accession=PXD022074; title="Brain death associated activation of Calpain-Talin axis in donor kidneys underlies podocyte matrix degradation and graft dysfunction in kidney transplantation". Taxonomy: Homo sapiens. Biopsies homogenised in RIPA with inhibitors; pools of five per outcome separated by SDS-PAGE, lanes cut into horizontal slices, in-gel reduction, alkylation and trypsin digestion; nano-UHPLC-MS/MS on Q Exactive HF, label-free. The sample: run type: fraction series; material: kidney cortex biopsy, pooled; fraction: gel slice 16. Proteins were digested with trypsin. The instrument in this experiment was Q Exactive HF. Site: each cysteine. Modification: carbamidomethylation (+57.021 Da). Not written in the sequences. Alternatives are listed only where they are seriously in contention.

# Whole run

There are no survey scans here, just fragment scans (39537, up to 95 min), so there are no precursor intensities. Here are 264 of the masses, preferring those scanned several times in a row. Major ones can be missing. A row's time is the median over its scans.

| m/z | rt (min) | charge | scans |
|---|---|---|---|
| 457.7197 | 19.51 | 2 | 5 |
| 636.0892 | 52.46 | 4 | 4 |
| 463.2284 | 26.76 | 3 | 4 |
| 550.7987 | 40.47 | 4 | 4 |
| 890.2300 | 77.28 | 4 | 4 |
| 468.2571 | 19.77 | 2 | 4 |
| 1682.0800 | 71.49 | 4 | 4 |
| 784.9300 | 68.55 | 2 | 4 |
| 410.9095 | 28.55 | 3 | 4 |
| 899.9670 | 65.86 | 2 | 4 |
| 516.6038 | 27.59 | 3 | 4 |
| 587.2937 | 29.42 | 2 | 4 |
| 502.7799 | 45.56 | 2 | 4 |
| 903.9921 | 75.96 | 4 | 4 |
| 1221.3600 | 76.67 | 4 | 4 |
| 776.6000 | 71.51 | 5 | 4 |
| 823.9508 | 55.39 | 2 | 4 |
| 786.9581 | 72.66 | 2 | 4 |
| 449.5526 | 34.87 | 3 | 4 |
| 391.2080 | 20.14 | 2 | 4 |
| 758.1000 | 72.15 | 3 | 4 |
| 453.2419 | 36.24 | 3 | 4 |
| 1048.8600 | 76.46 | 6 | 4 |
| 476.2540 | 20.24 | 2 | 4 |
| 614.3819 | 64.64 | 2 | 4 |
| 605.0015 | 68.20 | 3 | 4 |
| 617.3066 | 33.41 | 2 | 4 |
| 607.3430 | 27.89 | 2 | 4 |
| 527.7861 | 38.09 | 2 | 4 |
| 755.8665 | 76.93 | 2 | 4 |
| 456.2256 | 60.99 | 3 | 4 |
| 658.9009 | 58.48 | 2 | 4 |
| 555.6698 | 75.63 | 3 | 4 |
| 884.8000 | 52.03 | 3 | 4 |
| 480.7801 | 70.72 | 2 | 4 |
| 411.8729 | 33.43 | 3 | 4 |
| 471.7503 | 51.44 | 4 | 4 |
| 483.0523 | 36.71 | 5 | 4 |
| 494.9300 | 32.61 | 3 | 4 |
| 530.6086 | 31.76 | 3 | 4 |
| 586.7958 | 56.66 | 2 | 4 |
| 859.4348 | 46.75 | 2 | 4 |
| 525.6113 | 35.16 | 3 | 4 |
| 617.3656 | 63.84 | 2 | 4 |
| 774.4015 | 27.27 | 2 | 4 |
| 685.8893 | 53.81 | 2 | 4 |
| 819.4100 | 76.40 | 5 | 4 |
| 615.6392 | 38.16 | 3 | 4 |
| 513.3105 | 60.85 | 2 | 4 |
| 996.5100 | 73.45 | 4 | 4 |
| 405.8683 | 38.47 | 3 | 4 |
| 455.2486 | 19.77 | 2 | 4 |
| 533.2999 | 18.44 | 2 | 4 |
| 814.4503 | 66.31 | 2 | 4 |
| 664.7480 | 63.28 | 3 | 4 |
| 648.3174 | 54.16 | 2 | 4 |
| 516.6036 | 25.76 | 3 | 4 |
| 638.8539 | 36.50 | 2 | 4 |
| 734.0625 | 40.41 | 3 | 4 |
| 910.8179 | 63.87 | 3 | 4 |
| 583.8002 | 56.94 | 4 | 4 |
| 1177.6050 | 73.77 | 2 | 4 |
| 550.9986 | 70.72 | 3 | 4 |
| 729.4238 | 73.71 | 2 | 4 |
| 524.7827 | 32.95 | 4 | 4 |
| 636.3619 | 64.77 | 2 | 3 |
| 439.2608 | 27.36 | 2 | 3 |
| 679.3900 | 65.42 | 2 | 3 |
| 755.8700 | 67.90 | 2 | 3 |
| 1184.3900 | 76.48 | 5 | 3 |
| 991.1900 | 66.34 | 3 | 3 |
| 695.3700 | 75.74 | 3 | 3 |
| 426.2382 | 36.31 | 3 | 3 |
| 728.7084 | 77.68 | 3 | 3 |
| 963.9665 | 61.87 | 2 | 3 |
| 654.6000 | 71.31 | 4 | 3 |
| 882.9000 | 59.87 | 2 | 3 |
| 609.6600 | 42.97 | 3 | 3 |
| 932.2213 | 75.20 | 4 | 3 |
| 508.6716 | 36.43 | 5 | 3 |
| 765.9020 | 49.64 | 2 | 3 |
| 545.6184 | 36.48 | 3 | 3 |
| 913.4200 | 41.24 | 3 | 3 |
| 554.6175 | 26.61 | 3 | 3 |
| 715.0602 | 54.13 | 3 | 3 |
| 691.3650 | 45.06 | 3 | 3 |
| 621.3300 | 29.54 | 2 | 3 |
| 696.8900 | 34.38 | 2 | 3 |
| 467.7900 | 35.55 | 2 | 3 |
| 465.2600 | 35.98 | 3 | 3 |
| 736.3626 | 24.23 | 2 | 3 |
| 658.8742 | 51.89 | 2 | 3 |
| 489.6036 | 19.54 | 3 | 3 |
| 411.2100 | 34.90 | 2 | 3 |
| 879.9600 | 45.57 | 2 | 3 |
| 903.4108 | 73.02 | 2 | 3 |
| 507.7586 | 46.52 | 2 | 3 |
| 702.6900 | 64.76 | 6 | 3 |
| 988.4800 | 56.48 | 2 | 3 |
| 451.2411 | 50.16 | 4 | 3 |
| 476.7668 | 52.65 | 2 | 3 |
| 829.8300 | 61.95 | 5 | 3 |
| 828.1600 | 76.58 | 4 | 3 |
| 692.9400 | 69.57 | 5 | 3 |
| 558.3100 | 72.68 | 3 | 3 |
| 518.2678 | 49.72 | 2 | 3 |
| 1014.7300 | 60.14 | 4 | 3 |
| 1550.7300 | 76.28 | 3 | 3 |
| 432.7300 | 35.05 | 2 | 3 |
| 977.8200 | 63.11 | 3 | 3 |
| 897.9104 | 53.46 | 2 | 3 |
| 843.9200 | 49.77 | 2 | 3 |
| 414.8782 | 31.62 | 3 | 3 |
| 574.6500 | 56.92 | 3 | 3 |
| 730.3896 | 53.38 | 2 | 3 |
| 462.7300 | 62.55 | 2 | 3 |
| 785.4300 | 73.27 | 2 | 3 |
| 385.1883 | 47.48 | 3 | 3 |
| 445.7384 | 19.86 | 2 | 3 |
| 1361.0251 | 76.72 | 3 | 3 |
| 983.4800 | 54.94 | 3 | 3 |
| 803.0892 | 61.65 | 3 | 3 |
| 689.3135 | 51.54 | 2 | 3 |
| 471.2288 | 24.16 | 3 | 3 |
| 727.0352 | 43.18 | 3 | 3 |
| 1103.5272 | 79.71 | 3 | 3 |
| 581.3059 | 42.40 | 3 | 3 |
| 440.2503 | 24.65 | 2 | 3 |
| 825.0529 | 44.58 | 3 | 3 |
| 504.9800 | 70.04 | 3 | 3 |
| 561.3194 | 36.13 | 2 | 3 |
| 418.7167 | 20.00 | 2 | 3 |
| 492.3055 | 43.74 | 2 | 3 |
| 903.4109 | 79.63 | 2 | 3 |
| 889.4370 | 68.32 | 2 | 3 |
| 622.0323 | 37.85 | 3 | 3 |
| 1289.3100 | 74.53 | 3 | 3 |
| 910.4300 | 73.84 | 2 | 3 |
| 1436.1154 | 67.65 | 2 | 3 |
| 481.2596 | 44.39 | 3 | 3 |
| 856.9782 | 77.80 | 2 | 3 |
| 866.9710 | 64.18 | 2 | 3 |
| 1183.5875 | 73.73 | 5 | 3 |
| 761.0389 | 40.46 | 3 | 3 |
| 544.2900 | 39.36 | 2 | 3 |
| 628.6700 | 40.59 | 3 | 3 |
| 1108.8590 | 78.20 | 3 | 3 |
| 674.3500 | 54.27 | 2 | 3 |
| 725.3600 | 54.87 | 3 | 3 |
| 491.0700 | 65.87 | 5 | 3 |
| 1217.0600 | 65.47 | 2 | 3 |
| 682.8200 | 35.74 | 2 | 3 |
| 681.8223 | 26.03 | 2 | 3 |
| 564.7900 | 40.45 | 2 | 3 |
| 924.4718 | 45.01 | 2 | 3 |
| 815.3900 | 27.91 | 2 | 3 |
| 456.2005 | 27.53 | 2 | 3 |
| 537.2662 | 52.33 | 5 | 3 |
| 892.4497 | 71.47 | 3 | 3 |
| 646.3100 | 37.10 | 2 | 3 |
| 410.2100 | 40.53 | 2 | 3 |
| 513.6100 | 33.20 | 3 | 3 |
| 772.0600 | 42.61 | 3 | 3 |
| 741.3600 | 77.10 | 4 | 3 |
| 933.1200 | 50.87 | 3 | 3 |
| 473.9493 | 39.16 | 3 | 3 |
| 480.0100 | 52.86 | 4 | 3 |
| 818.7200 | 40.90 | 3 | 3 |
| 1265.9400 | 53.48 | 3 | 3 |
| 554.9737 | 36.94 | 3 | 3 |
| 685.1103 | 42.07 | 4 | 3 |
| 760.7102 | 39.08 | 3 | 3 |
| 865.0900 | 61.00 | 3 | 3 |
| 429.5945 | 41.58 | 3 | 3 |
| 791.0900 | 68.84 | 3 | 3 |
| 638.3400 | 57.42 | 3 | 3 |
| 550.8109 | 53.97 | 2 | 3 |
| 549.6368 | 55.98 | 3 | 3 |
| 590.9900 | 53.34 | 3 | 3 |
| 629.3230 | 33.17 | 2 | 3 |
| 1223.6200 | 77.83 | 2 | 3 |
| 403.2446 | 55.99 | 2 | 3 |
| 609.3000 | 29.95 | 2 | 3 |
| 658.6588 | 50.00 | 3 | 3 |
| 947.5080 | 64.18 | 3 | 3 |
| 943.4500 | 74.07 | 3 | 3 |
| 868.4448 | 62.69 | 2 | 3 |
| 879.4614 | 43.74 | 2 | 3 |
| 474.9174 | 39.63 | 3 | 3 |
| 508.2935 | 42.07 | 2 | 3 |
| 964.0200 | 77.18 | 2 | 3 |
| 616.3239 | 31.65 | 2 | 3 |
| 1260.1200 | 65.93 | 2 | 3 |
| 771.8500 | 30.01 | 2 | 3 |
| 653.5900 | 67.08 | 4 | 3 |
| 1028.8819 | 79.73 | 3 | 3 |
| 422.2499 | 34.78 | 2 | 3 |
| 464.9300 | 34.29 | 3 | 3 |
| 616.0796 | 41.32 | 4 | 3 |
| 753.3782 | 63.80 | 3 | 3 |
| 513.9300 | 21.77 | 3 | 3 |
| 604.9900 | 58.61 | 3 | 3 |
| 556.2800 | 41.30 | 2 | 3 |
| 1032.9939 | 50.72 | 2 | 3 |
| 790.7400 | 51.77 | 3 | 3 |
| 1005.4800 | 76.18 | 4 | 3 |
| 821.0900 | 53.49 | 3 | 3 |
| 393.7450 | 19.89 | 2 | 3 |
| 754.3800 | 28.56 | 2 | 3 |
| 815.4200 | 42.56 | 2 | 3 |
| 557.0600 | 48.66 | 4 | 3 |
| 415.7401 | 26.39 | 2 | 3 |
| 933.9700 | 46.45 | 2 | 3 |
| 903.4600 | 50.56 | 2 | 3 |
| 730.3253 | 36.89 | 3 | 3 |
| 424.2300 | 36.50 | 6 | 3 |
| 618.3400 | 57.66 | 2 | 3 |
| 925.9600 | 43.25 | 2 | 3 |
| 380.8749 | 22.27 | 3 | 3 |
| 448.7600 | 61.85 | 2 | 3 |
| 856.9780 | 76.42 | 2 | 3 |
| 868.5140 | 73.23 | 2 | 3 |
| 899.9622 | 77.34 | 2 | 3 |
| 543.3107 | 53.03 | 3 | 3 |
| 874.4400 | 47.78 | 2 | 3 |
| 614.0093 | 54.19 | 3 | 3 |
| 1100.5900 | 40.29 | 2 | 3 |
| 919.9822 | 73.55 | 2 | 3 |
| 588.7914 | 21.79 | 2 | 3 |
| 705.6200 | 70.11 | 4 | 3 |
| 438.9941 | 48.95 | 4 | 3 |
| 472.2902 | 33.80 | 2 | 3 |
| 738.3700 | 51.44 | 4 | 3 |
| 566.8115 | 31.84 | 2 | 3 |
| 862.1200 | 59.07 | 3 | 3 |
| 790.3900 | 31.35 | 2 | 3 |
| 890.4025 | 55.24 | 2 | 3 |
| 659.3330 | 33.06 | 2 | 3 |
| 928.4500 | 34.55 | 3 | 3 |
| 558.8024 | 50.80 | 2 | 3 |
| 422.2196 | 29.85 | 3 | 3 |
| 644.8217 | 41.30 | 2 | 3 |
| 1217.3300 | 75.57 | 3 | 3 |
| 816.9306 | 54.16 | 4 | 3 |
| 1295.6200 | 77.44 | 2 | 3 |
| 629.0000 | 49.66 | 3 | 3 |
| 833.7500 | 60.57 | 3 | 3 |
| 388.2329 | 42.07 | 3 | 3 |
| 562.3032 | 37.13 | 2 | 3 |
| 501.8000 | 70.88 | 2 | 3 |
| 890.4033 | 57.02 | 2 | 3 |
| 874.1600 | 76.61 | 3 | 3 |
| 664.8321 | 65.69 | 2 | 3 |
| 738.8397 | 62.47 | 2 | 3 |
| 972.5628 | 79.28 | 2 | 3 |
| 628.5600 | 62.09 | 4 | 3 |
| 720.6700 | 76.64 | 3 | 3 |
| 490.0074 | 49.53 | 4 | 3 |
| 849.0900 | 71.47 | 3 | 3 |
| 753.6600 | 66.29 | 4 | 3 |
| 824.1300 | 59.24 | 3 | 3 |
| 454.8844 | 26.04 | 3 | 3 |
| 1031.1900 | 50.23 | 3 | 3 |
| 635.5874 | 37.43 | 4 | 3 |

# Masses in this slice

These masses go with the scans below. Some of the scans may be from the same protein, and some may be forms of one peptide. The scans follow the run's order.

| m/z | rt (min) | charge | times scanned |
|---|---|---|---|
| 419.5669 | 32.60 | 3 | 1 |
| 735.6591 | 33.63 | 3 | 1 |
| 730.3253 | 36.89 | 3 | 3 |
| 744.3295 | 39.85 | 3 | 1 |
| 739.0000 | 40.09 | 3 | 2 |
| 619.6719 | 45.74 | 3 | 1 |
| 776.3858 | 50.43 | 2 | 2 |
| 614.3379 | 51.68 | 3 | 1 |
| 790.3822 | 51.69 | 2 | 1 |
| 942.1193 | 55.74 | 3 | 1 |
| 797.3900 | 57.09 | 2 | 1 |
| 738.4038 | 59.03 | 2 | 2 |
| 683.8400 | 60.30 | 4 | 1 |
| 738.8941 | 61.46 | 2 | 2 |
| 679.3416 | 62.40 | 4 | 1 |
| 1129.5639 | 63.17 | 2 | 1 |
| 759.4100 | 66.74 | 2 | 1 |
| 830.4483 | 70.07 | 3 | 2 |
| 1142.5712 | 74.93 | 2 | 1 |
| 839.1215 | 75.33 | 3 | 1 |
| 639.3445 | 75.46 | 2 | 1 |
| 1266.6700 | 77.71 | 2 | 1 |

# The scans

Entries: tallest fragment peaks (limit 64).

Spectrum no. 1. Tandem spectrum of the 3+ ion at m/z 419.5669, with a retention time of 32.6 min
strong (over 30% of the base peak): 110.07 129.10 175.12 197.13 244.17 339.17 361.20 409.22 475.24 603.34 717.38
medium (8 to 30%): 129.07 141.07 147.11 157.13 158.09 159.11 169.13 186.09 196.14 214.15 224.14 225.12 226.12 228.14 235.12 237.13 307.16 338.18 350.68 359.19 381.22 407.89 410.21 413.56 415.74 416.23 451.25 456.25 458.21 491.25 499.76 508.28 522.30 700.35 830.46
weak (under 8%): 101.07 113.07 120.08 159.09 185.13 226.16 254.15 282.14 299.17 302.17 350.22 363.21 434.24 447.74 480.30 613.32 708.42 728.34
Matches:
  QLNALNKNWR (99%)
Source protein: Aldo-keto reductase family 1 member A1 (AKR1A1, P14550)
Assignments: 175.12 -> y1, 361.20 -> y2, 475.24 -> y3, 603.34 -> y4, 302.17 -> y4^2, 717.38 -> y5, 359.19 -> y5^2, 830.46 -> y6, 415.74 -> y6^2, 451.25 -> y7^2, 508.28 -> y8^2, 158.09 -> y1-NH3, 458.21 -> y3-NH3, 700.35 -> y5-NH3, 350.68 -> y5-NH3^2, 499.76 -> y8-NH3^2, 224.14 -> b2-H2O, 225.12 -> b2-NH3, 338.18 -> b3-H2O, 339.17 -> b3-NH3, 409.22 -> b4-H2O, 410.21 -> b4-NH3, 522.30 -> b5-H2O, 101.07 -> a1, 214.15 -> a2, 413.56 -> prec-H2O^3, 157.13 -> internal AL-CO, 185.13 -> internal AL, 186.09 -> internal NA, 228.14 -> internal LN, 299.17 -> internal LNA, 159.09 -> imm. W

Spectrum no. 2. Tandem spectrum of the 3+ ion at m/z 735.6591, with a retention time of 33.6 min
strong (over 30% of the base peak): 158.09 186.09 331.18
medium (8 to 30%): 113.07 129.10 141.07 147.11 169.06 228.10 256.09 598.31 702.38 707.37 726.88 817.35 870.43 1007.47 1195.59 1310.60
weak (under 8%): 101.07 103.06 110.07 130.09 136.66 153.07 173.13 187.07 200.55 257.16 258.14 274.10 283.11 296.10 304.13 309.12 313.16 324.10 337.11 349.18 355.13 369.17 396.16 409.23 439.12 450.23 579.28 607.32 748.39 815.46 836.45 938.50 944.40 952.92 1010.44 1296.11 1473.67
Matches:
  NADGTICYDSTHYKETW[Oxidation]K (90%)
Source protein: Aldo-keto reductase family 1 member A1 (AKR1A1, P14550)
Assignments: 147.11 -> y1, 349.18 -> y2, 450.23 -> y3, 579.28 -> y4, 707.37 -> y5, 870.43 -> y6, 1007.47 -> y7, 1195.59 -> y9, 1310.60 -> y10, 1473.67 -> y11, 817.35 -> y12^2, 952.92 -> y15^2, 1010.44 -> y16^2, 186.09 -> b2, 129.10 -> y1-H2O, 130.09 -> y1-NH3, 331.18 -> y2-H2O, 944.40 -> y15-NH3^2, 169.06 -> b2-NH3, 283.11 -> b3-H2O, 158.09 -> a2, 187.07 -> internal AD, 256.09 -> internal DGT-H2O, 258.14 -> internal KE, 274.10 -> internal DGT, 296.10 -> internal CY-CO, 304.13 -> internal TW[Oxidation], 324.10 -> internal CY, 110.07 -> imm. H

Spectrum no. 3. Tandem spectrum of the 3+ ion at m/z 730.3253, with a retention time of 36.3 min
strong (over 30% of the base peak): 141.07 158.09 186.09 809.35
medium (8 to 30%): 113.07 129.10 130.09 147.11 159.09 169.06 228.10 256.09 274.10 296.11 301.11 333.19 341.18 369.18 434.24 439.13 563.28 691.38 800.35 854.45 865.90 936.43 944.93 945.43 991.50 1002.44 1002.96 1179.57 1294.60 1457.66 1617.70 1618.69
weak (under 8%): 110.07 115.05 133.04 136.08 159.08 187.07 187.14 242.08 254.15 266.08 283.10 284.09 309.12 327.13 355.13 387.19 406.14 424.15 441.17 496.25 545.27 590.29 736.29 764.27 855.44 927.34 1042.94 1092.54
Against scan 2, this peptide measures about 16.00 Da lighter. Shared peaks include scan 2's b2 and y1. Moved by the same mass: scan 2's y2 to 333.19, y3 to 434.24, y4 to 563.28, y5 to 691.38, y6 to 854.45.
Matches:
  NADGTICYDSTHYKETWK (99%)
Source protein: Aldo-keto reductase family 1 member A1 (AKR1A1, P14550)
Assignments: 147.11 -> y1, 333.19 -> y2, 434.24 -> y3, 563.28 -> y4, 691.38 -> y5, 854.45 -> y6, 991.50 -> y7, 496.25 -> y7^2, 1092.54 -> y8, 1179.57 -> y9, 590.29 -> y9^2, 1294.60 -> y10, 1457.66 -> y11, 1617.70 -> y12, 809.35 -> y12^2, 865.90 -> y13^2, 944.93 -> y15^2, 1002.44 -> y16^2, 186.09 -> b2, 301.11 -> b3, 129.10 -> y1-H2O, 130.09 -> y1-NH3, 545.27 -> y4-H2O, 800.35 -> y12-H2O^2, 936.43 -> y15-NH3^2, 169.06 -> b2-NH3, 283.10 -> b3-H2O, 284.09 -> b3-NH3, 441.17 -> b5-H2O, 158.09 -> a2, 141.07 -> internal GT-H2O, 159.08 -> internal GT, 187.07 -> internal AD, 387.19 -> internal DGTI, 439.13 -> internal CYD, 110.07 -> imm. H, 133.04 -> imm. C(cam), 136.08 -> imm. Y, 159.09 -> imm. W, 945.43 -> y15^2 M+1

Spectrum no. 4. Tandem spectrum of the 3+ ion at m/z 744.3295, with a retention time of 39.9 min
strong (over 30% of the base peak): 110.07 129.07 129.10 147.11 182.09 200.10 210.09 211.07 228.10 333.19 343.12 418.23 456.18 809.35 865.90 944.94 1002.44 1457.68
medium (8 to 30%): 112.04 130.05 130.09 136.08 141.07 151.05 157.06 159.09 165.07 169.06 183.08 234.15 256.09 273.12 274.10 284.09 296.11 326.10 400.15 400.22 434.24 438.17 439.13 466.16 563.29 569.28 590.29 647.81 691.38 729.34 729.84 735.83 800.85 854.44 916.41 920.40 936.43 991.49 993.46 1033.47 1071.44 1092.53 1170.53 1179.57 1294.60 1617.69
Relative to scan 3, the neutral mass is about 42.01 Da heavier. Shared peaks include scan 3's y9^2, y10, y11, y12, y12^2, y13^2, y15^2 and y16^2. Shifted by that mass: scan 3's b2 to 228.10, b3 to 343.12.
Matches:
  [Acetyl]-NADGTICYDSTHYKETWK (80%)
Source protein: Aldo-keto reductase family 1 member A1 (AKR1A1, P14550), if the peptide is right
Assignments: 147.11 -> y1, 333.19 -> y2, 434.24 -> y3, 563.29 -> y4, 691.38 -> y5, 854.44 -> y6, 991.49 -> y7, 1092.53 -> y8, 1179.57 -> y9, 590.29 -> y9^2, 1294.60 -> y10, 647.81 -> y10^2, 1457.68 -> y11, 729.34 -> y11^2, 1617.69 -> y12, 809.35 -> y12^2, 865.90 -> y13^2, 916.41 -> y14^2, 944.94 -> y15^2, 1002.44 -> y16^2, 157.06 -> b1, 228.10 -> b2, 343.12 -> b3, 400.15 -> b4, 129.10 -> y1-H2O, 130.09 -> y1-NH3, 800.85 -> y12-NH3^2, 936.43 -> y15-NH3^2, 993.46 -> y16-H2O^2, 210.09 -> b2-H2O, 211.07 -> b2-NH3, 326.10 -> b3-NH3, 129.07 -> a1, 200.10 -> a2, 256.09 -> internal DGT-H2O, 274.10 -> internal DGT, 439.13 -> internal CYD, 110.07 -> imm. H, 136.08 -> imm. Y, 159.09 -> imm. W, 729.84 -> y11^2 M+1

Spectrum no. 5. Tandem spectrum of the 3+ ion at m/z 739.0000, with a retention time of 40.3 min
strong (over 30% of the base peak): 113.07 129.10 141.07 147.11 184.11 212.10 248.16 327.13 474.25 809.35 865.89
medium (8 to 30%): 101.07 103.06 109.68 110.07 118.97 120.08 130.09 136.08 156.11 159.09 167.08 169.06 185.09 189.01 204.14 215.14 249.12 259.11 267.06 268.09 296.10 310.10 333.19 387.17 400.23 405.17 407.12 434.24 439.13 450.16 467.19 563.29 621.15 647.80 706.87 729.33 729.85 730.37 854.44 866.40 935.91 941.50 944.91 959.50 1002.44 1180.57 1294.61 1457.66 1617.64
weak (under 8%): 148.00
Relative to scan 3, the neutral mass is about 26.02 Da heavier. Shared peaks include that scan's y4, y6, y10, y11, y12^2, y13^2, y15^2 and y16^2.
Matches:
  [Delta:H(2)C(2)]-NADGTICYDSTHYKETWK (85%)
Source protein: Aldo-keto reductase family 1 member A1 (AKR1A1, P14550)
Assignments: 147.11 -> y1, 333.19 -> y2, 434.24 -> y3, 563.29 -> y4, 854.44 -> y6, 1294.61 -> y10, 647.80 -> y10^2, 1457.66 -> y11, 729.33 -> y11^2, 809.35 -> y12^2, 865.89 -> y13^2, 944.91 -> y15^2, 1002.44 -> y16^2, 141.07 -> b1, 212.10 -> b2, 327.13 -> b3, 129.10 -> y1-H2O, 130.09 -> y1-NH3, 935.91 -> y15-H2O^2, 310.10 -> b3-NH3, 467.19 -> b5-H2O, 113.07 -> a1, 184.11 -> a2, 215.14 -> internal TI, 439.13 -> internal CYD, 110.07 -> imm. H, 136.08 -> imm. Y, 159.09 -> imm. W

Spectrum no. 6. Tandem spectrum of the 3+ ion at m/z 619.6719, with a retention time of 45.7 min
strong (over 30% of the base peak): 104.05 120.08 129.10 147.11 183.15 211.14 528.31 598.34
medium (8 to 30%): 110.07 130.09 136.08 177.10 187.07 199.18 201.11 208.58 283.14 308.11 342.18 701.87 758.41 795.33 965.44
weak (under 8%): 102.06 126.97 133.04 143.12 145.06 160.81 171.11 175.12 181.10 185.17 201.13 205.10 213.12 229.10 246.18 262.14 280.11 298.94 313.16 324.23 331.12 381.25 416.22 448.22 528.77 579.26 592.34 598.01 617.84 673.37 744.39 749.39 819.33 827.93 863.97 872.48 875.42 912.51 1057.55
Matches:
  MPLIGLGTW[Oxidation]KSEPGQVK (70%)
Source protein: Aldo-keto reductase family 1 member A1 (AKR1A1, P14550), if the peptide is right
Assignments: 147.11 -> y1, 246.18 -> y2, 528.31 -> y5, 744.39 -> y7, 872.48 -> y8, 673.37 -> y12^2, 701.87 -> y13^2, 758.41 -> y14^2, 229.10 -> b2, 342.18 -> b3, 129.10 -> y1-H2O, 130.09 -> y1-NH3, 1057.55 -> y9-NH3, 528.77 -> y9-H2O^2, 749.39 -> y14-H2O^2, 201.11 -> a2, 283.14 -> internal PGQ, 324.23 -> internal PLI, 102.06 -> imm. E, 104.05 -> imm. M

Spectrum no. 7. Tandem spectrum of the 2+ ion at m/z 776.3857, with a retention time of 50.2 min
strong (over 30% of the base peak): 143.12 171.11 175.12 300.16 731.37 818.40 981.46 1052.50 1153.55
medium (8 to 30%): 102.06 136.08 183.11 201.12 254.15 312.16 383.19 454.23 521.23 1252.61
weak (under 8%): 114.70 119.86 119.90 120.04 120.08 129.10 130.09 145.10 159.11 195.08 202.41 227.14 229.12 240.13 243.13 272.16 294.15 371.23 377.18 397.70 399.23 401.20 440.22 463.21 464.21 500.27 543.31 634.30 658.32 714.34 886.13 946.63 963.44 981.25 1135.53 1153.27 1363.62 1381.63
Matches:
  GLEVTAYSPLGSSDR (99%)
Source protein: Aldo-keto reductase family 1 member A1 (AKR1A1, P14550)
Assignments: 175.12 -> y1, 377.18 -> y3, 464.21 -> y4, 521.23 -> y5, 731.37 -> y7, 818.40 -> y8, 981.46 -> y9, 1052.50 -> y10, 1153.55 -> y11, 1252.61 -> y12, 171.11 -> b2, 300.16 -> b3, 399.23 -> b4, 500.27 -> b5, 714.34 -> y7-NH3, 1135.53 -> y11-H2O, 143.12 -> a2, 272.16 -> a3, 371.23 -> a4, 183.11 -> internal VT-H2O, 201.12 -> internal VT, 229.12 -> internal EV, 243.13 -> internal LE, 401.20 -> internal EVTA, 102.06 -> imm. E, 136.08 -> imm. Y

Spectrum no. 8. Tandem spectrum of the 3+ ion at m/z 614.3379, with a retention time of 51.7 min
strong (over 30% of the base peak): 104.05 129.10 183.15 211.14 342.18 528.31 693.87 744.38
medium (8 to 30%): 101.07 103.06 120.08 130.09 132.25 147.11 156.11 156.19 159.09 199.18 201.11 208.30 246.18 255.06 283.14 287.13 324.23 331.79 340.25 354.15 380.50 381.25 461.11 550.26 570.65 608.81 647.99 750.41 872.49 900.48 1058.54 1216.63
Matches:
  MPLIGLGTWKSEPGQVK (99%)
Source protein: Aldo-keto reductase family 1 member A1 (AKR1A1, P14550)
Assignments: 147.11 -> y1, 246.18 -> y2, 528.31 -> y5, 744.38 -> y7, 872.49 -> y8, 1216.63 -> y11, 608.81 -> y11^2, 693.87 -> y13^2, 750.41 -> y14^2, 342.18 -> b3, 129.10 -> y1-H2O, 130.09 -> y1-NH3, 201.11 -> a2, 183.15 -> internal PL-CO, 211.14 -> internal PL, 283.14 -> internal PGQ, 324.23 -> internal PLI, 381.25 -> internal PLIG, 101.07 -> imm. Q, 104.05 -> imm. M, 159.09 -> imm. W

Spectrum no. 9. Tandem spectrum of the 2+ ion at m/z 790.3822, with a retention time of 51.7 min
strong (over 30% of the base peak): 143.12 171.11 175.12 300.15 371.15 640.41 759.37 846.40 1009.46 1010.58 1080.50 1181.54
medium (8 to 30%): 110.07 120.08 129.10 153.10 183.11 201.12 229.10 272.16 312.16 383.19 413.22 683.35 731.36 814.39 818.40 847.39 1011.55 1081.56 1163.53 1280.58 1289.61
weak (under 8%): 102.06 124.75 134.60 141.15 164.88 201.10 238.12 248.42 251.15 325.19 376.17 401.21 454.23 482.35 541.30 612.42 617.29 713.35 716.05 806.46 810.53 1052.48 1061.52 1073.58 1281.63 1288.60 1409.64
Matches:
  GLEVTAYSPLGSS[Formyl]DR (40%)
  GLEVTAYSPLGS[Formyl]SDR (40%)
  GLEVTAYS[Formyl]PLGSSDR (5%)
Too few site-determining ions to place the modification firmly.
Source protein: Aldo-keto reductase family 1 member A1 (AKR1A1, P14550)
Assignments, assuming the first: 175.12 -> y1, 759.37 -> y7, 846.40 -> y8, 1009.46 -> y9, 1080.50 -> y10, 1181.54 -> y11, 171.11 -> b2, 300.15 -> b3, 1163.53 -> y11-H2O, 153.10 -> b2-H2O, 143.12 -> a2, 272.16 -> a3, 183.11 -> internal VT-H2O, 201.12 -> internal VT, 102.06 -> imm. E

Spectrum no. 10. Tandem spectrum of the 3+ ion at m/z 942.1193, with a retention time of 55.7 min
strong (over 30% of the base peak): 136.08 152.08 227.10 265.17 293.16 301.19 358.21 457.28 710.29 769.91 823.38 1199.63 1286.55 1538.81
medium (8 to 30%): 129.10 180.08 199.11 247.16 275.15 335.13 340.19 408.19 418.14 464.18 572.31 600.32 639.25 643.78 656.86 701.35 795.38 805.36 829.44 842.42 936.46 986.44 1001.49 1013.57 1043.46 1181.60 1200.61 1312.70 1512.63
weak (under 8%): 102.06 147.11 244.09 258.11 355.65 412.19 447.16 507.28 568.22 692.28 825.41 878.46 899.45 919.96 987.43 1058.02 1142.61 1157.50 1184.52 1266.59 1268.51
Matches:
  [Acetyl]-HIDCAAIYGNEPEIGEALKEDVGPGK (70%)
Source protein: Aldo-keto reductase family 1 member A1 (AKR1A1, P14550), if the peptide is right
Assignments: 147.11 -> y1, 301.19 -> y3, 358.21 -> y4, 457.28 -> y5, 572.31 -> y6, 701.35 -> y7, 829.44 -> y8, 1013.57 -> y10, 507.28 -> y10^2, 1142.61 -> y11, 1199.63 -> y12, 600.32 -> y12^2, 1312.70 -> y13, 656.86 -> y13^2, 1538.81 -> y15, 769.91 -> y15^2, 919.96 -> y18^2, 1001.49 -> y19^2, 1058.02 -> y20^2, 1266.59 -> y24^2, 180.08 -> b1, 293.16 -> b2, 408.19 -> b3, 568.22 -> b4, 639.25 -> b5, 710.29 -> b6, 355.65 -> b6^2, 823.38 -> b7, 412.19 -> b7^2, 986.44 -> b8, 1043.46 -> b9, 1157.50 -> b10, 1286.55 -> b11, 643.78 -> b11^2, 1512.63 -> b13, 1184.52 -> b21^2, 129.10 -> y1-H2O, 1181.60 -> y12-H2O, 275.15 -> b2-H2O, 692.28 -> b6-H2O, 805.36 -> b7-H2O, 152.08 -> a1, 265.17 -> a2, 795.38 -> a7, 199.11 -> internal EP-CO, 227.10 -> internal EP, 244.09 -> internal NE, 258.11 -> internal GEA, 335.13 -> internal YGN, 340.19 -> internal PEI, 418.14 -> internal DCAA, 464.18 -> internal YGNE, 102.06 -> imm. E, 136.08 -> imm. Y

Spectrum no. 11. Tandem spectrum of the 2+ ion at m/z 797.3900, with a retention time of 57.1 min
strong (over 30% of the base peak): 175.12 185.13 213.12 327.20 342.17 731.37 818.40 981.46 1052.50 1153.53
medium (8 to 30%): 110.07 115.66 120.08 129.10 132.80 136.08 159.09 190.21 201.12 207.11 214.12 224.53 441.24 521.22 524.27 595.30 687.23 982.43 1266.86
Relative to scan 7, this peptide measures about 42.01 Da heavier. Shared peaks include that scan's y1, y5, y7, y8, y9, y10 and y11. Shifted by that mass: scan 7's b2 to 213.12, b3 to 342.17, b4 to 441.24.
Matches:
  [Acetyl]-GLEVTAYSPLGSSDR (85%)
Source protein: Aldo-keto reductase family 1 member A1 (AKR1A1, P14550)
Assignments: 175.12 -> y1, 521.22 -> y5, 731.37 -> y7, 818.40 -> y8, 981.46 -> y9, 1052.50 -> y10, 1153.53 -> y11, 213.12 -> b2, 342.17 -> b3, 441.24 -> b4, 524.27 -> b5-H2O, 595.30 -> b6-H2O, 185.13 -> a2, 201.12 -> internal VT, 136.08 -> imm. Y

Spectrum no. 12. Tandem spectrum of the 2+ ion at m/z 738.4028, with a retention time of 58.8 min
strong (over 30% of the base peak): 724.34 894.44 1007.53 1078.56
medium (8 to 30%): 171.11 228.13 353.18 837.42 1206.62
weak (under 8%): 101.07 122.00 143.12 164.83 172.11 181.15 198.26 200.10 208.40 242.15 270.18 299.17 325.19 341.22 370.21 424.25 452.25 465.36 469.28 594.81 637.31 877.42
Matches:
  GLVQALGLSNFNSR (99%)
Source protein: Aldo-keto reductase family 1 member A1 (AKR1A1, P14550)
Assignments: 637.31 -> y5, 724.34 -> y6, 837.42 -> y7, 894.44 -> y8, 1007.53 -> y9, 1078.56 -> y10, 1206.62 -> y11, 171.11 -> b2, 270.18 -> b3, 469.28 -> b5, 877.42 -> y8-NH3, 594.81 -> y11-H2O^2, 452.25 -> b5-NH3, 143.12 -> a2, 172.11 -> internal QA-CO, 200.10 -> internal QA, 228.13 -> internal VQ, 242.15 -> internal ALG, 299.17 -> internal VQA, 341.22 -> internal LVQ, 370.21 -> internal QALG, 101.07 -> imm. Q

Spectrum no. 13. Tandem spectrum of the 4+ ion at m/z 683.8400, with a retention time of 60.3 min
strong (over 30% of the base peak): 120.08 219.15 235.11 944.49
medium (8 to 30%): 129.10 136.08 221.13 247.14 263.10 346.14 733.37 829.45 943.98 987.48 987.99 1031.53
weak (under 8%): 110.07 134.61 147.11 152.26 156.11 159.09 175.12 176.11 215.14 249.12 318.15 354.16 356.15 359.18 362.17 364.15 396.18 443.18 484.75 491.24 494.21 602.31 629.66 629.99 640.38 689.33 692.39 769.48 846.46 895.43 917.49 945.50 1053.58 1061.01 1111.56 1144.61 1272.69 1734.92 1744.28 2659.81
Matches:
  VFDFTFSPEEMKQLNALNKNW[Oxidation]R via the M+2 peak (95%)
Source protein: Aldo-keto reductase family 1 member A1 (AKR1A1, P14550)
Assignments: 175.12 -> y1, 491.24 -> y3, 733.37 -> y5, 846.46 -> y6, 917.49 -> y7, 1031.53 -> y8, 1144.61 -> y9, 1272.69 -> y10, 943.98 -> y15^2, 629.66 -> y15^3, 987.48 -> y16^2, 1061.01 -> y17^2, 1111.56 -> y18^2, 247.14 -> b2, 362.17 -> b3, 359.18 -> y2-H2O, 602.31 -> y4-NH3, 219.15 -> a2, 221.13 -> internal FT-CO, 235.11 -> internal FS, 249.12 -> internal FT, 263.10 -> internal FD, 346.14 -> internal DFT-H2O, 364.15 -> internal DFT, 443.18 -> internal SPEE, 120.08 -> imm. F, 159.09 -> imm. W, 629.99 -> y15^3 M+1, 944.49 -> y15^2 M+1, 987.99 -> y16^2 M+1

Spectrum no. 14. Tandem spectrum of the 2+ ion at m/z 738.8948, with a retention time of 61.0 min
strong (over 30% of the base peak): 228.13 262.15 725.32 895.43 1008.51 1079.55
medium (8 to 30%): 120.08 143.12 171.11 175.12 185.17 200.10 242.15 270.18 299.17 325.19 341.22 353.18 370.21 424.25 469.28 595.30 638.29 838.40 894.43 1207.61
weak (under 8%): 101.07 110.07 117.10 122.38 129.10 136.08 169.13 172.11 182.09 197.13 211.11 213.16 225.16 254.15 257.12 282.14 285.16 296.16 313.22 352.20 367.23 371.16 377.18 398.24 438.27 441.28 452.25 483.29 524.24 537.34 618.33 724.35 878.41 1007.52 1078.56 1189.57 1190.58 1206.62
Relative to scan 12, the neutral mass is about 0.98 Da heavier. Shared peaks include scan 12's b2, b3 and b5. Shifted by that mass: that scan's y5 to 638.29, y6 to 725.32, y7 to 838.40, y8 to 895.43, y9 to 1008.51.
Matches:
  GLVQALGLSNFN[Deamidated]SR (99%)
Source protein: Aldo-keto reductase family 1 member A1 (AKR1A1, P14550)
Assignments: 175.12 -> y1, 262.15 -> y2, 377.18 -> y3, 524.24 -> y4, 638.29 -> y5, 725.32 -> y6, 838.40 -> y7, 895.43 -> y8, 1008.51 -> y9, 1079.55 -> y10, 1207.61 -> y11, 171.11 -> b2, 270.18 -> b3, 398.24 -> b4, 469.28 -> b5, 1190.58 -> y11-NH3, 595.30 -> y11-H2O^2, 452.25 -> b5-NH3, 143.12 -> a2, 441.28 -> a5, 172.11 -> internal QA-CO, 185.17 -> internal LV-CO, 200.10 -> internal QA, 213.16 -> internal LV, 228.13 -> internal VQ, 242.15 -> internal ALG, 299.17 -> internal VQA, 341.22 -> internal LVQ, 370.21 -> internal QALG, 101.07 -> imm. Q, 120.08 -> imm. F

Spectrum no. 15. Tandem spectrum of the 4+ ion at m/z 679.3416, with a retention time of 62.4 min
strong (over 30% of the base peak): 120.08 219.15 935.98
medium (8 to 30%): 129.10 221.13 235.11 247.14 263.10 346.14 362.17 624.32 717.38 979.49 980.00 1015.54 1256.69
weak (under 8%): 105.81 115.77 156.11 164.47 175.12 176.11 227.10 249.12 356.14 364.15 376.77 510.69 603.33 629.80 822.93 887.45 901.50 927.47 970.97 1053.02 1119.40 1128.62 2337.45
Relative to scan 1, this peptide measures about 1457.66 Da heavier. The peaks in common include scan 1's y1, y4 and y5.
Matches:
  VFDFTFSPEEMKQLNALNKNWR (99%)
Source protein: Aldo-keto reductase family 1 member A1 (AKR1A1, P14550)
Assignments: 175.12 -> y1, 603.33 -> y4, 717.38 -> y5, 901.50 -> y7, 1015.54 -> y8, 1128.62 -> y9, 1256.69 -> y10, 822.93 -> y13^2, 887.45 -> y14^2, 935.98 -> y15^2, 624.32 -> y15^3, 979.49 -> y16^2, 1053.02 -> y17^2, 247.14 -> b2, 362.17 -> b3, 927.47 -> y15-NH3^2, 970.97 -> y16-NH3^2, 219.15 -> a2, 221.13 -> internal FT-CO, 227.10 -> internal PE, 235.11 -> internal FS, 249.12 -> internal FT, 263.10 -> internal FD, 346.14 -> internal DFT-H2O, 356.14 -> internal PEE, 364.15 -> internal DFT, 120.08 -> imm. F, 980.00 -> y16^2 M+1

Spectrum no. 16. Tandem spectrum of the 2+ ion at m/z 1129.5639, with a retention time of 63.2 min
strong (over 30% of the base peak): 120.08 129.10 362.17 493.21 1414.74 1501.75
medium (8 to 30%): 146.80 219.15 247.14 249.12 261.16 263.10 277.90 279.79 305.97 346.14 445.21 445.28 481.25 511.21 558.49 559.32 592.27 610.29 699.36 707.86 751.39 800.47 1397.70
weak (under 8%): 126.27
Against scan 15, the neutral mass is about 456.22 Da lighter. Shared peaks include scan 15's b2 and b3. Moved by the same mass, divided by the ion's charge: scan 15's y5 to 261.16 (y2 here), y7 to 445.28 (y4 here), y8 to 559.32 (y5 here), y10 to 800.47 (y7 here), y15^2 to 707.86 (y12^2 here).
Matches:
  VFDFTFSPEEMKQLNALNK (99%)
Source protein: Aldo-keto reductase family 1 member A1 (AKR1A1, P14550)
Assignments: 261.16 -> y2, 445.28 -> y4, 559.32 -> y5, 800.47 -> y7, 1414.74 -> y12, 707.86 -> y12^2, 1501.75 -> y13, 751.39 -> y13^2, 247.14 -> b2, 362.17 -> b3, 610.29 -> b5, 129.10 -> y1-H2O, 1397.70 -> y12-NH3, 699.36 -> y12-NH3^2, 592.27 -> b5-H2O, 219.15 -> a2, 249.12 -> internal FT, 263.10 -> internal FD, 511.21 -> internal FDFT, 120.08 -> imm. F

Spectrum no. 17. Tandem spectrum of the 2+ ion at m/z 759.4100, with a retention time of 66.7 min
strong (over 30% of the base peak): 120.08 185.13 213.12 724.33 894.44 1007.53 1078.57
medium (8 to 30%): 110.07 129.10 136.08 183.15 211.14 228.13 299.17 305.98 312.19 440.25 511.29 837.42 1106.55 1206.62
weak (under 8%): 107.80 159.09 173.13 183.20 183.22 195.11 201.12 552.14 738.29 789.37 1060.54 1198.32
Compared with scan 12, the neutral mass is about 42.01 Da heavier. Shared peaks include that scan's y6, y7, y8, y9, y10 and y11. Moved by the same mass: that scan's b2 to 213.12, b3 to 312.19, b5 to 511.29.
Matches:
  [Acetyl]-GLVQALGLSNFNSR (80%)
Source protein: Aldo-keto reductase family 1 member A1 (AKR1A1, P14550), if the peptide is right
Assignments: 724.33 -> y6, 837.42 -> y7, 894.44 -> y8, 1007.53 -> y9, 1078.57 -> y10, 1206.62 -> y11, 213.12 -> b2, 312.19 -> b3, 440.25 -> b4, 511.29 -> b5, 1060.54 -> y10-H2O, 195.11 -> b2-H2O, 185.13 -> a2, 173.13 -> internal LS-CO, 201.12 -> internal LS, 228.13 -> internal VQ, 299.17 -> internal VQA, 120.08 -> imm. F

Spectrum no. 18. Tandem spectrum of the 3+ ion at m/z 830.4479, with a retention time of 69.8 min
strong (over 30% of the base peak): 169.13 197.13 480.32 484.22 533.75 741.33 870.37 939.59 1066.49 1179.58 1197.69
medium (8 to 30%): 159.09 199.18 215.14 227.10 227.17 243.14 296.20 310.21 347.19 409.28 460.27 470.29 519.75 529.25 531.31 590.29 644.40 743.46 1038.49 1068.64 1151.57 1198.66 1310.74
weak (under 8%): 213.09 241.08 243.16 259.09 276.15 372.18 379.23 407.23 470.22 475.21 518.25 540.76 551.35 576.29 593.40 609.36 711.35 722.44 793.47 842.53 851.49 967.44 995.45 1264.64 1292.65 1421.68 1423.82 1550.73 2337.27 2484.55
Matches:
  AWRDPDEPVLLEEPVVLALAEK (99%)
Source protein: Aldo-keto reductase family 1 member A1 (AKR1A1, P14550)
Assignments: 276.15 -> y2, 347.19 -> y3, 460.27 -> y4, 531.31 -> y5, 644.40 -> y6, 743.46 -> y7, 842.53 -> y8, 939.59 -> y9, 470.29 -> y9^2, 1068.64 -> y10, 1197.69 -> y11, 1310.74 -> y12, 1423.82 -> y13, 529.25 -> b4, 741.33 -> b6, 870.37 -> b7, 967.44 -> b8, 484.22 -> b8^2, 1066.49 -> b9, 533.75 -> b9^2, 1179.58 -> b10, 590.29 -> b10^2, 1292.65 -> b11, 1421.68 -> b12, 711.35 -> b12^2, 1550.73 -> b13, 475.21 -> b8-H2O^2, 1038.49 -> a9, 169.13 -> internal PV-CO, 197.13 -> internal PV, 199.18 -> internal LL-CO, 213.09 -> internal DP, 215.14 -> internal LE-CO, 227.10 -> internal EP, 227.17 -> internal LL, 241.08 -> internal EE-H2O, 243.14 -> internal LE, 259.09 -> internal EE, 296.20 -> internal PVV, 310.21 -> internal PVL, 372.18 -> internal LEE, 409.28 -> internal PVVL, 480.32 -> internal PVVLA, 593.40 -> internal PVVLAL, 159.09 -> imm. W

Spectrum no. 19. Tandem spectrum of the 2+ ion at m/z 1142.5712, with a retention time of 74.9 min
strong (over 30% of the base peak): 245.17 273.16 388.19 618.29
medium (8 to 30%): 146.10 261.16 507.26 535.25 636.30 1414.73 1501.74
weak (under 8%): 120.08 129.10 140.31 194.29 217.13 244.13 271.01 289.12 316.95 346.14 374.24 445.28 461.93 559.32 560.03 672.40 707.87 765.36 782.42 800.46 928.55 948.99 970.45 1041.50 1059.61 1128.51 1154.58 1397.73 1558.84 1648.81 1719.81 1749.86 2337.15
Compared with scan 16, the neutral mass is about 26.01 Da heavier. The peaks in common include scan 16's y2, y4, y5, y7, y12 and y12^2. Shifted by that mass: scan 16's b2 to 273.16, b3 to 388.19, b5 to 636.30.
Matches:
  [Delta:H(2)C(2)]-VFDFTFSPEEMKQLNALNK (90%)
Source protein: Aldo-keto reductase family 1 member A1 (AKR1A1, P14550)
Assignments: 261.16 -> y2, 374.24 -> y3, 445.28 -> y4, 559.32 -> y5, 672.40 -> y6, 800.46 -> y7, 928.55 -> y8, 1059.61 -> y9, 1414.73 -> y12, 707.87 -> y12^2, 1648.81 -> y14, 1749.86 -> y15, 948.99 -> y16^2, 273.16 -> b2, 388.19 -> b3, 535.25 -> b4, 636.30 -> b5, 129.10 -> y1-H2O, 244.13 -> y2-NH3, 1397.73 -> y12-NH3, 618.29 -> b5-H2O, 765.36 -> b6-H2O, 245.17 -> a2, 507.26 -> a4, 120.08 -> imm. F

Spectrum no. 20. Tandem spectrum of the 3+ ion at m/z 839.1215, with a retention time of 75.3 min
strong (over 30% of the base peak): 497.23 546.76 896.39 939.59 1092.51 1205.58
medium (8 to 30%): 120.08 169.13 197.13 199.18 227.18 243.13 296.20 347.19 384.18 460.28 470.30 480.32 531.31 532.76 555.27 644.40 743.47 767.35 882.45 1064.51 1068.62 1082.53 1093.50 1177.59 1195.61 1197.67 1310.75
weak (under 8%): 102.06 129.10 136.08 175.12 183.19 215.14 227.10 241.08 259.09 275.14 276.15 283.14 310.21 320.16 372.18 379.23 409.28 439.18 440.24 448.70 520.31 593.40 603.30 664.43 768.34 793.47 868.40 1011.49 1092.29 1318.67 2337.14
Compared with scan 18, this peptide measures about 26.02 Da heavier. Shared peaks include scan 18's y5, y6, y7, y9, y9^2, y10, y11 and y12. Shifted by that mass, divided by the ion's charge: scan 18's b4 to 555.27, b6 to 767.35, b7 to 896.39, b8^2 to 497.23, b9 to 1092.51.
Matches:
  [Delta:H(2)C(2)]-AWRDPDEPVLLEEPVVLALAEK (85%)
Source protein: Aldo-keto reductase family 1 member A1 (AKR1A1, P14550)
Assignments: 276.15 -> y2, 347.19 -> y3, 460.28 -> y4, 531.31 -> y5, 644.40 -> y6, 743.47 -> y7, 939.59 -> y9, 470.30 -> y9^2, 1068.62 -> y10, 1197.67 -> y11, 1310.75 -> y12, 440.24 -> b3, 555.27 -> b4, 767.35 -> b6, 384.18 -> b6^2, 896.39 -> b7, 448.70 -> b7^2, 497.23 -> b8^2, 1092.51 -> b9, 546.76 -> b9^2, 1205.58 -> b10, 603.30 -> b10^2, 1318.67 -> b11, 129.10 -> y1-H2O, 868.40 -> a7, 1064.51 -> a9, 169.13 -> internal PV-CO, 197.13 -> internal PV, 199.18 -> internal LL-CO, 215.14 -> internal LE-CO, 227.10 -> internal EP, 227.18 -> internal LL, 241.08 -> internal EE-H2O, 243.13 -> internal LE, 259.09 -> internal EE, 296.20 -> internal PVV, 310.21 -> internal PVL, 372.18 -> internal LEE, 409.28 -> internal PVVL, 439.18 -> internal PDEP, 480.32 -> internal PVVLA, 593.40 -> internal PVVLAL, 102.06 -> imm. E

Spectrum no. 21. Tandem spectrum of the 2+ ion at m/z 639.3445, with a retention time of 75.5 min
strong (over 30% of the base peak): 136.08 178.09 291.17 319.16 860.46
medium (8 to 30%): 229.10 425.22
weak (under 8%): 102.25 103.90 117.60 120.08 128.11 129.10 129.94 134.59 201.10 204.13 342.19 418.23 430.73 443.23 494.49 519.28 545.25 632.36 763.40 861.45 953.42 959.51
Matches:
  [Acetyl]-YIVPMLTVDGK (85%)
Source protein: Aldo-keto reductase family 1 member A1 (AKR1A1, P14550)
Assignments: 204.13 -> y2, 519.28 -> y5, 632.36 -> y6, 763.40 -> y7, 430.73 -> y8^2, 319.16 -> b2, 418.23 -> b3, 860.46 -> b7, 129.10 -> y1-H2O, 178.09 -> a1, 291.17 -> a2, 201.10 -> internal PM-CO, 229.10 -> internal PM, 342.19 -> internal PML, 443.23 -> internal PMLT, 136.08 -> imm. Y

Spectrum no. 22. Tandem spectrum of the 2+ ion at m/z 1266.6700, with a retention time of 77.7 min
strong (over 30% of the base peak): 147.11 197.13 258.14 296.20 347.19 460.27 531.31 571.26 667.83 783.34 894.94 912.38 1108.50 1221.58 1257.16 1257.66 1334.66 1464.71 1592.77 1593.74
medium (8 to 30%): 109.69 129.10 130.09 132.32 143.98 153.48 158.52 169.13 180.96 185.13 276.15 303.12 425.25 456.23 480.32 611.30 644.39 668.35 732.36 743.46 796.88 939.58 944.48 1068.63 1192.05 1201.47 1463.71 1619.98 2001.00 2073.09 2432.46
Relative to scan 18, this peptide measures about 43.00 Da heavier. Recurring here: that scan's y2, y3, y4, y5, y6, y7, y9 and y10. Moved by the same mass: scan 18's b12 to 1464.71, b13 to 1593.74.
Matches:
  [Carbamyl]-AWRDPDEPVLLEEPVVLALAEK (60%)
Source protein: Aldo-keto reductase family 1 member A1 (AKR1A1, P14550), if the peptide is right
Assignments: 147.11 -> y1, 276.15 -> y2, 347.19 -> y3, 460.27 -> y4, 531.31 -> y5, 644.39 -> y6, 743.46 -> y7, 939.58 -> y9, 1068.63 -> y10, 1464.71 -> b12, 1593.74 -> b13, 129.10 -> y1-H2O, 130.09 -> y1-NH3, 258.14 -> y2-H2O, 1257.66 -> prec-H2O^2, 296.20 -> internal PVV, 480.32 -> internal PVVLA

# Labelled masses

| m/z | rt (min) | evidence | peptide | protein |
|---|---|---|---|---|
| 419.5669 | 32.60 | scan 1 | QLNALNKNWR | AKR1A1 |
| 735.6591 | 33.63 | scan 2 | NADGTICYDSTHYKETW[Oxidation]K | AKR1A1 |
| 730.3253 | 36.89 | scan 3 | NADGTICYDSTHYKETWK | AKR1A1 |
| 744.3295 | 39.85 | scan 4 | [Acetyl]-NADGTICYDSTHYKETWK (uncertain) | AKR1A1, if the peptide is right |
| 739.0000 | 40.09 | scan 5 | [Delta:H(2)C(2)]-NADGTICYDSTHYKETWK | AKR1A1 |
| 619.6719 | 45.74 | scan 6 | MPLIGLGTW[Oxidation]KSEPGQVK (uncertain) | AKR1A1, if the peptide is right |
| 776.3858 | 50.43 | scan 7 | GLEVTAYSPLGSSDR | AKR1A1 |
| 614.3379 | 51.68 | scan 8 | MPLIGLGTWKSEPGQVK | AKR1A1 |
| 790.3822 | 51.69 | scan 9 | GLEVTAYSPLGSS[Formyl]DR (site uncertain) | AKR1A1 |
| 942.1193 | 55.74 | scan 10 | [Acetyl]-HIDCAAIYGNEPEIGEALKEDVGPGK (uncertain) | AKR1A1, if the peptide is right |
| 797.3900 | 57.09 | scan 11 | [Acetyl]-GLEVTAYSPLGSSDR | AKR1A1 |
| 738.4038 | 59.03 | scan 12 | GLVQALGLSNFNSR | AKR1A1 |
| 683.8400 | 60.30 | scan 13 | VFDFTFSPEEMKQLNALNKNW[Oxidation]R via the M+2 peak | AKR1A1 |
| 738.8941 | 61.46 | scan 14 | GLVQALGLSNFN[Deamidated]SR | AKR1A1 |
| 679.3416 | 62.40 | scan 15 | VFDFTFSPEEMKQLNALNKNWR | AKR1A1 |
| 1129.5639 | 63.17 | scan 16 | VFDFTFSPEEMKQLNALNK | AKR1A1 |
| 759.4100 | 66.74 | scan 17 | [Acetyl]-GLVQALGLSNFNSR (uncertain) | AKR1A1, if the peptide is right |
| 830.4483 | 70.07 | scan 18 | AWRDPDEPVLLEEPVVLALAEK | AKR1A1 |
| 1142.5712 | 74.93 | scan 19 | [Delta:H(2)C(2)]-VFDFTFSPEEMKQLNALNK | AKR1A1 |
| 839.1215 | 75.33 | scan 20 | [Delta:H(2)C(2)]-AWRDPDEPVLLEEPVVLALAEK | AKR1A1 |
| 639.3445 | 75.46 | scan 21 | [Acetyl]-YIVPMLTVDGK | AKR1A1 |
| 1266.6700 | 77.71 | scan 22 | [Carbamyl]-AWRDPDEPVLLEEPVVLALAEK (uncertain) | AKR1A1, if the peptide is right |

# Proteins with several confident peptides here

- Scans 1, 2, 3, 5, 7, 8, 9, 11, 12, 13, 14, 15, 16, 18, 19, 20 and 21: 9 peptides of Aldo-keto reductase family 1 member A1 (AKR1A1, P14550). These scans cover residues 14-30, 128-145, 154-167, 204-240 and 276-308 of its 325 residues. Scans 4, 6, 10, 17 and 22 may belong here too.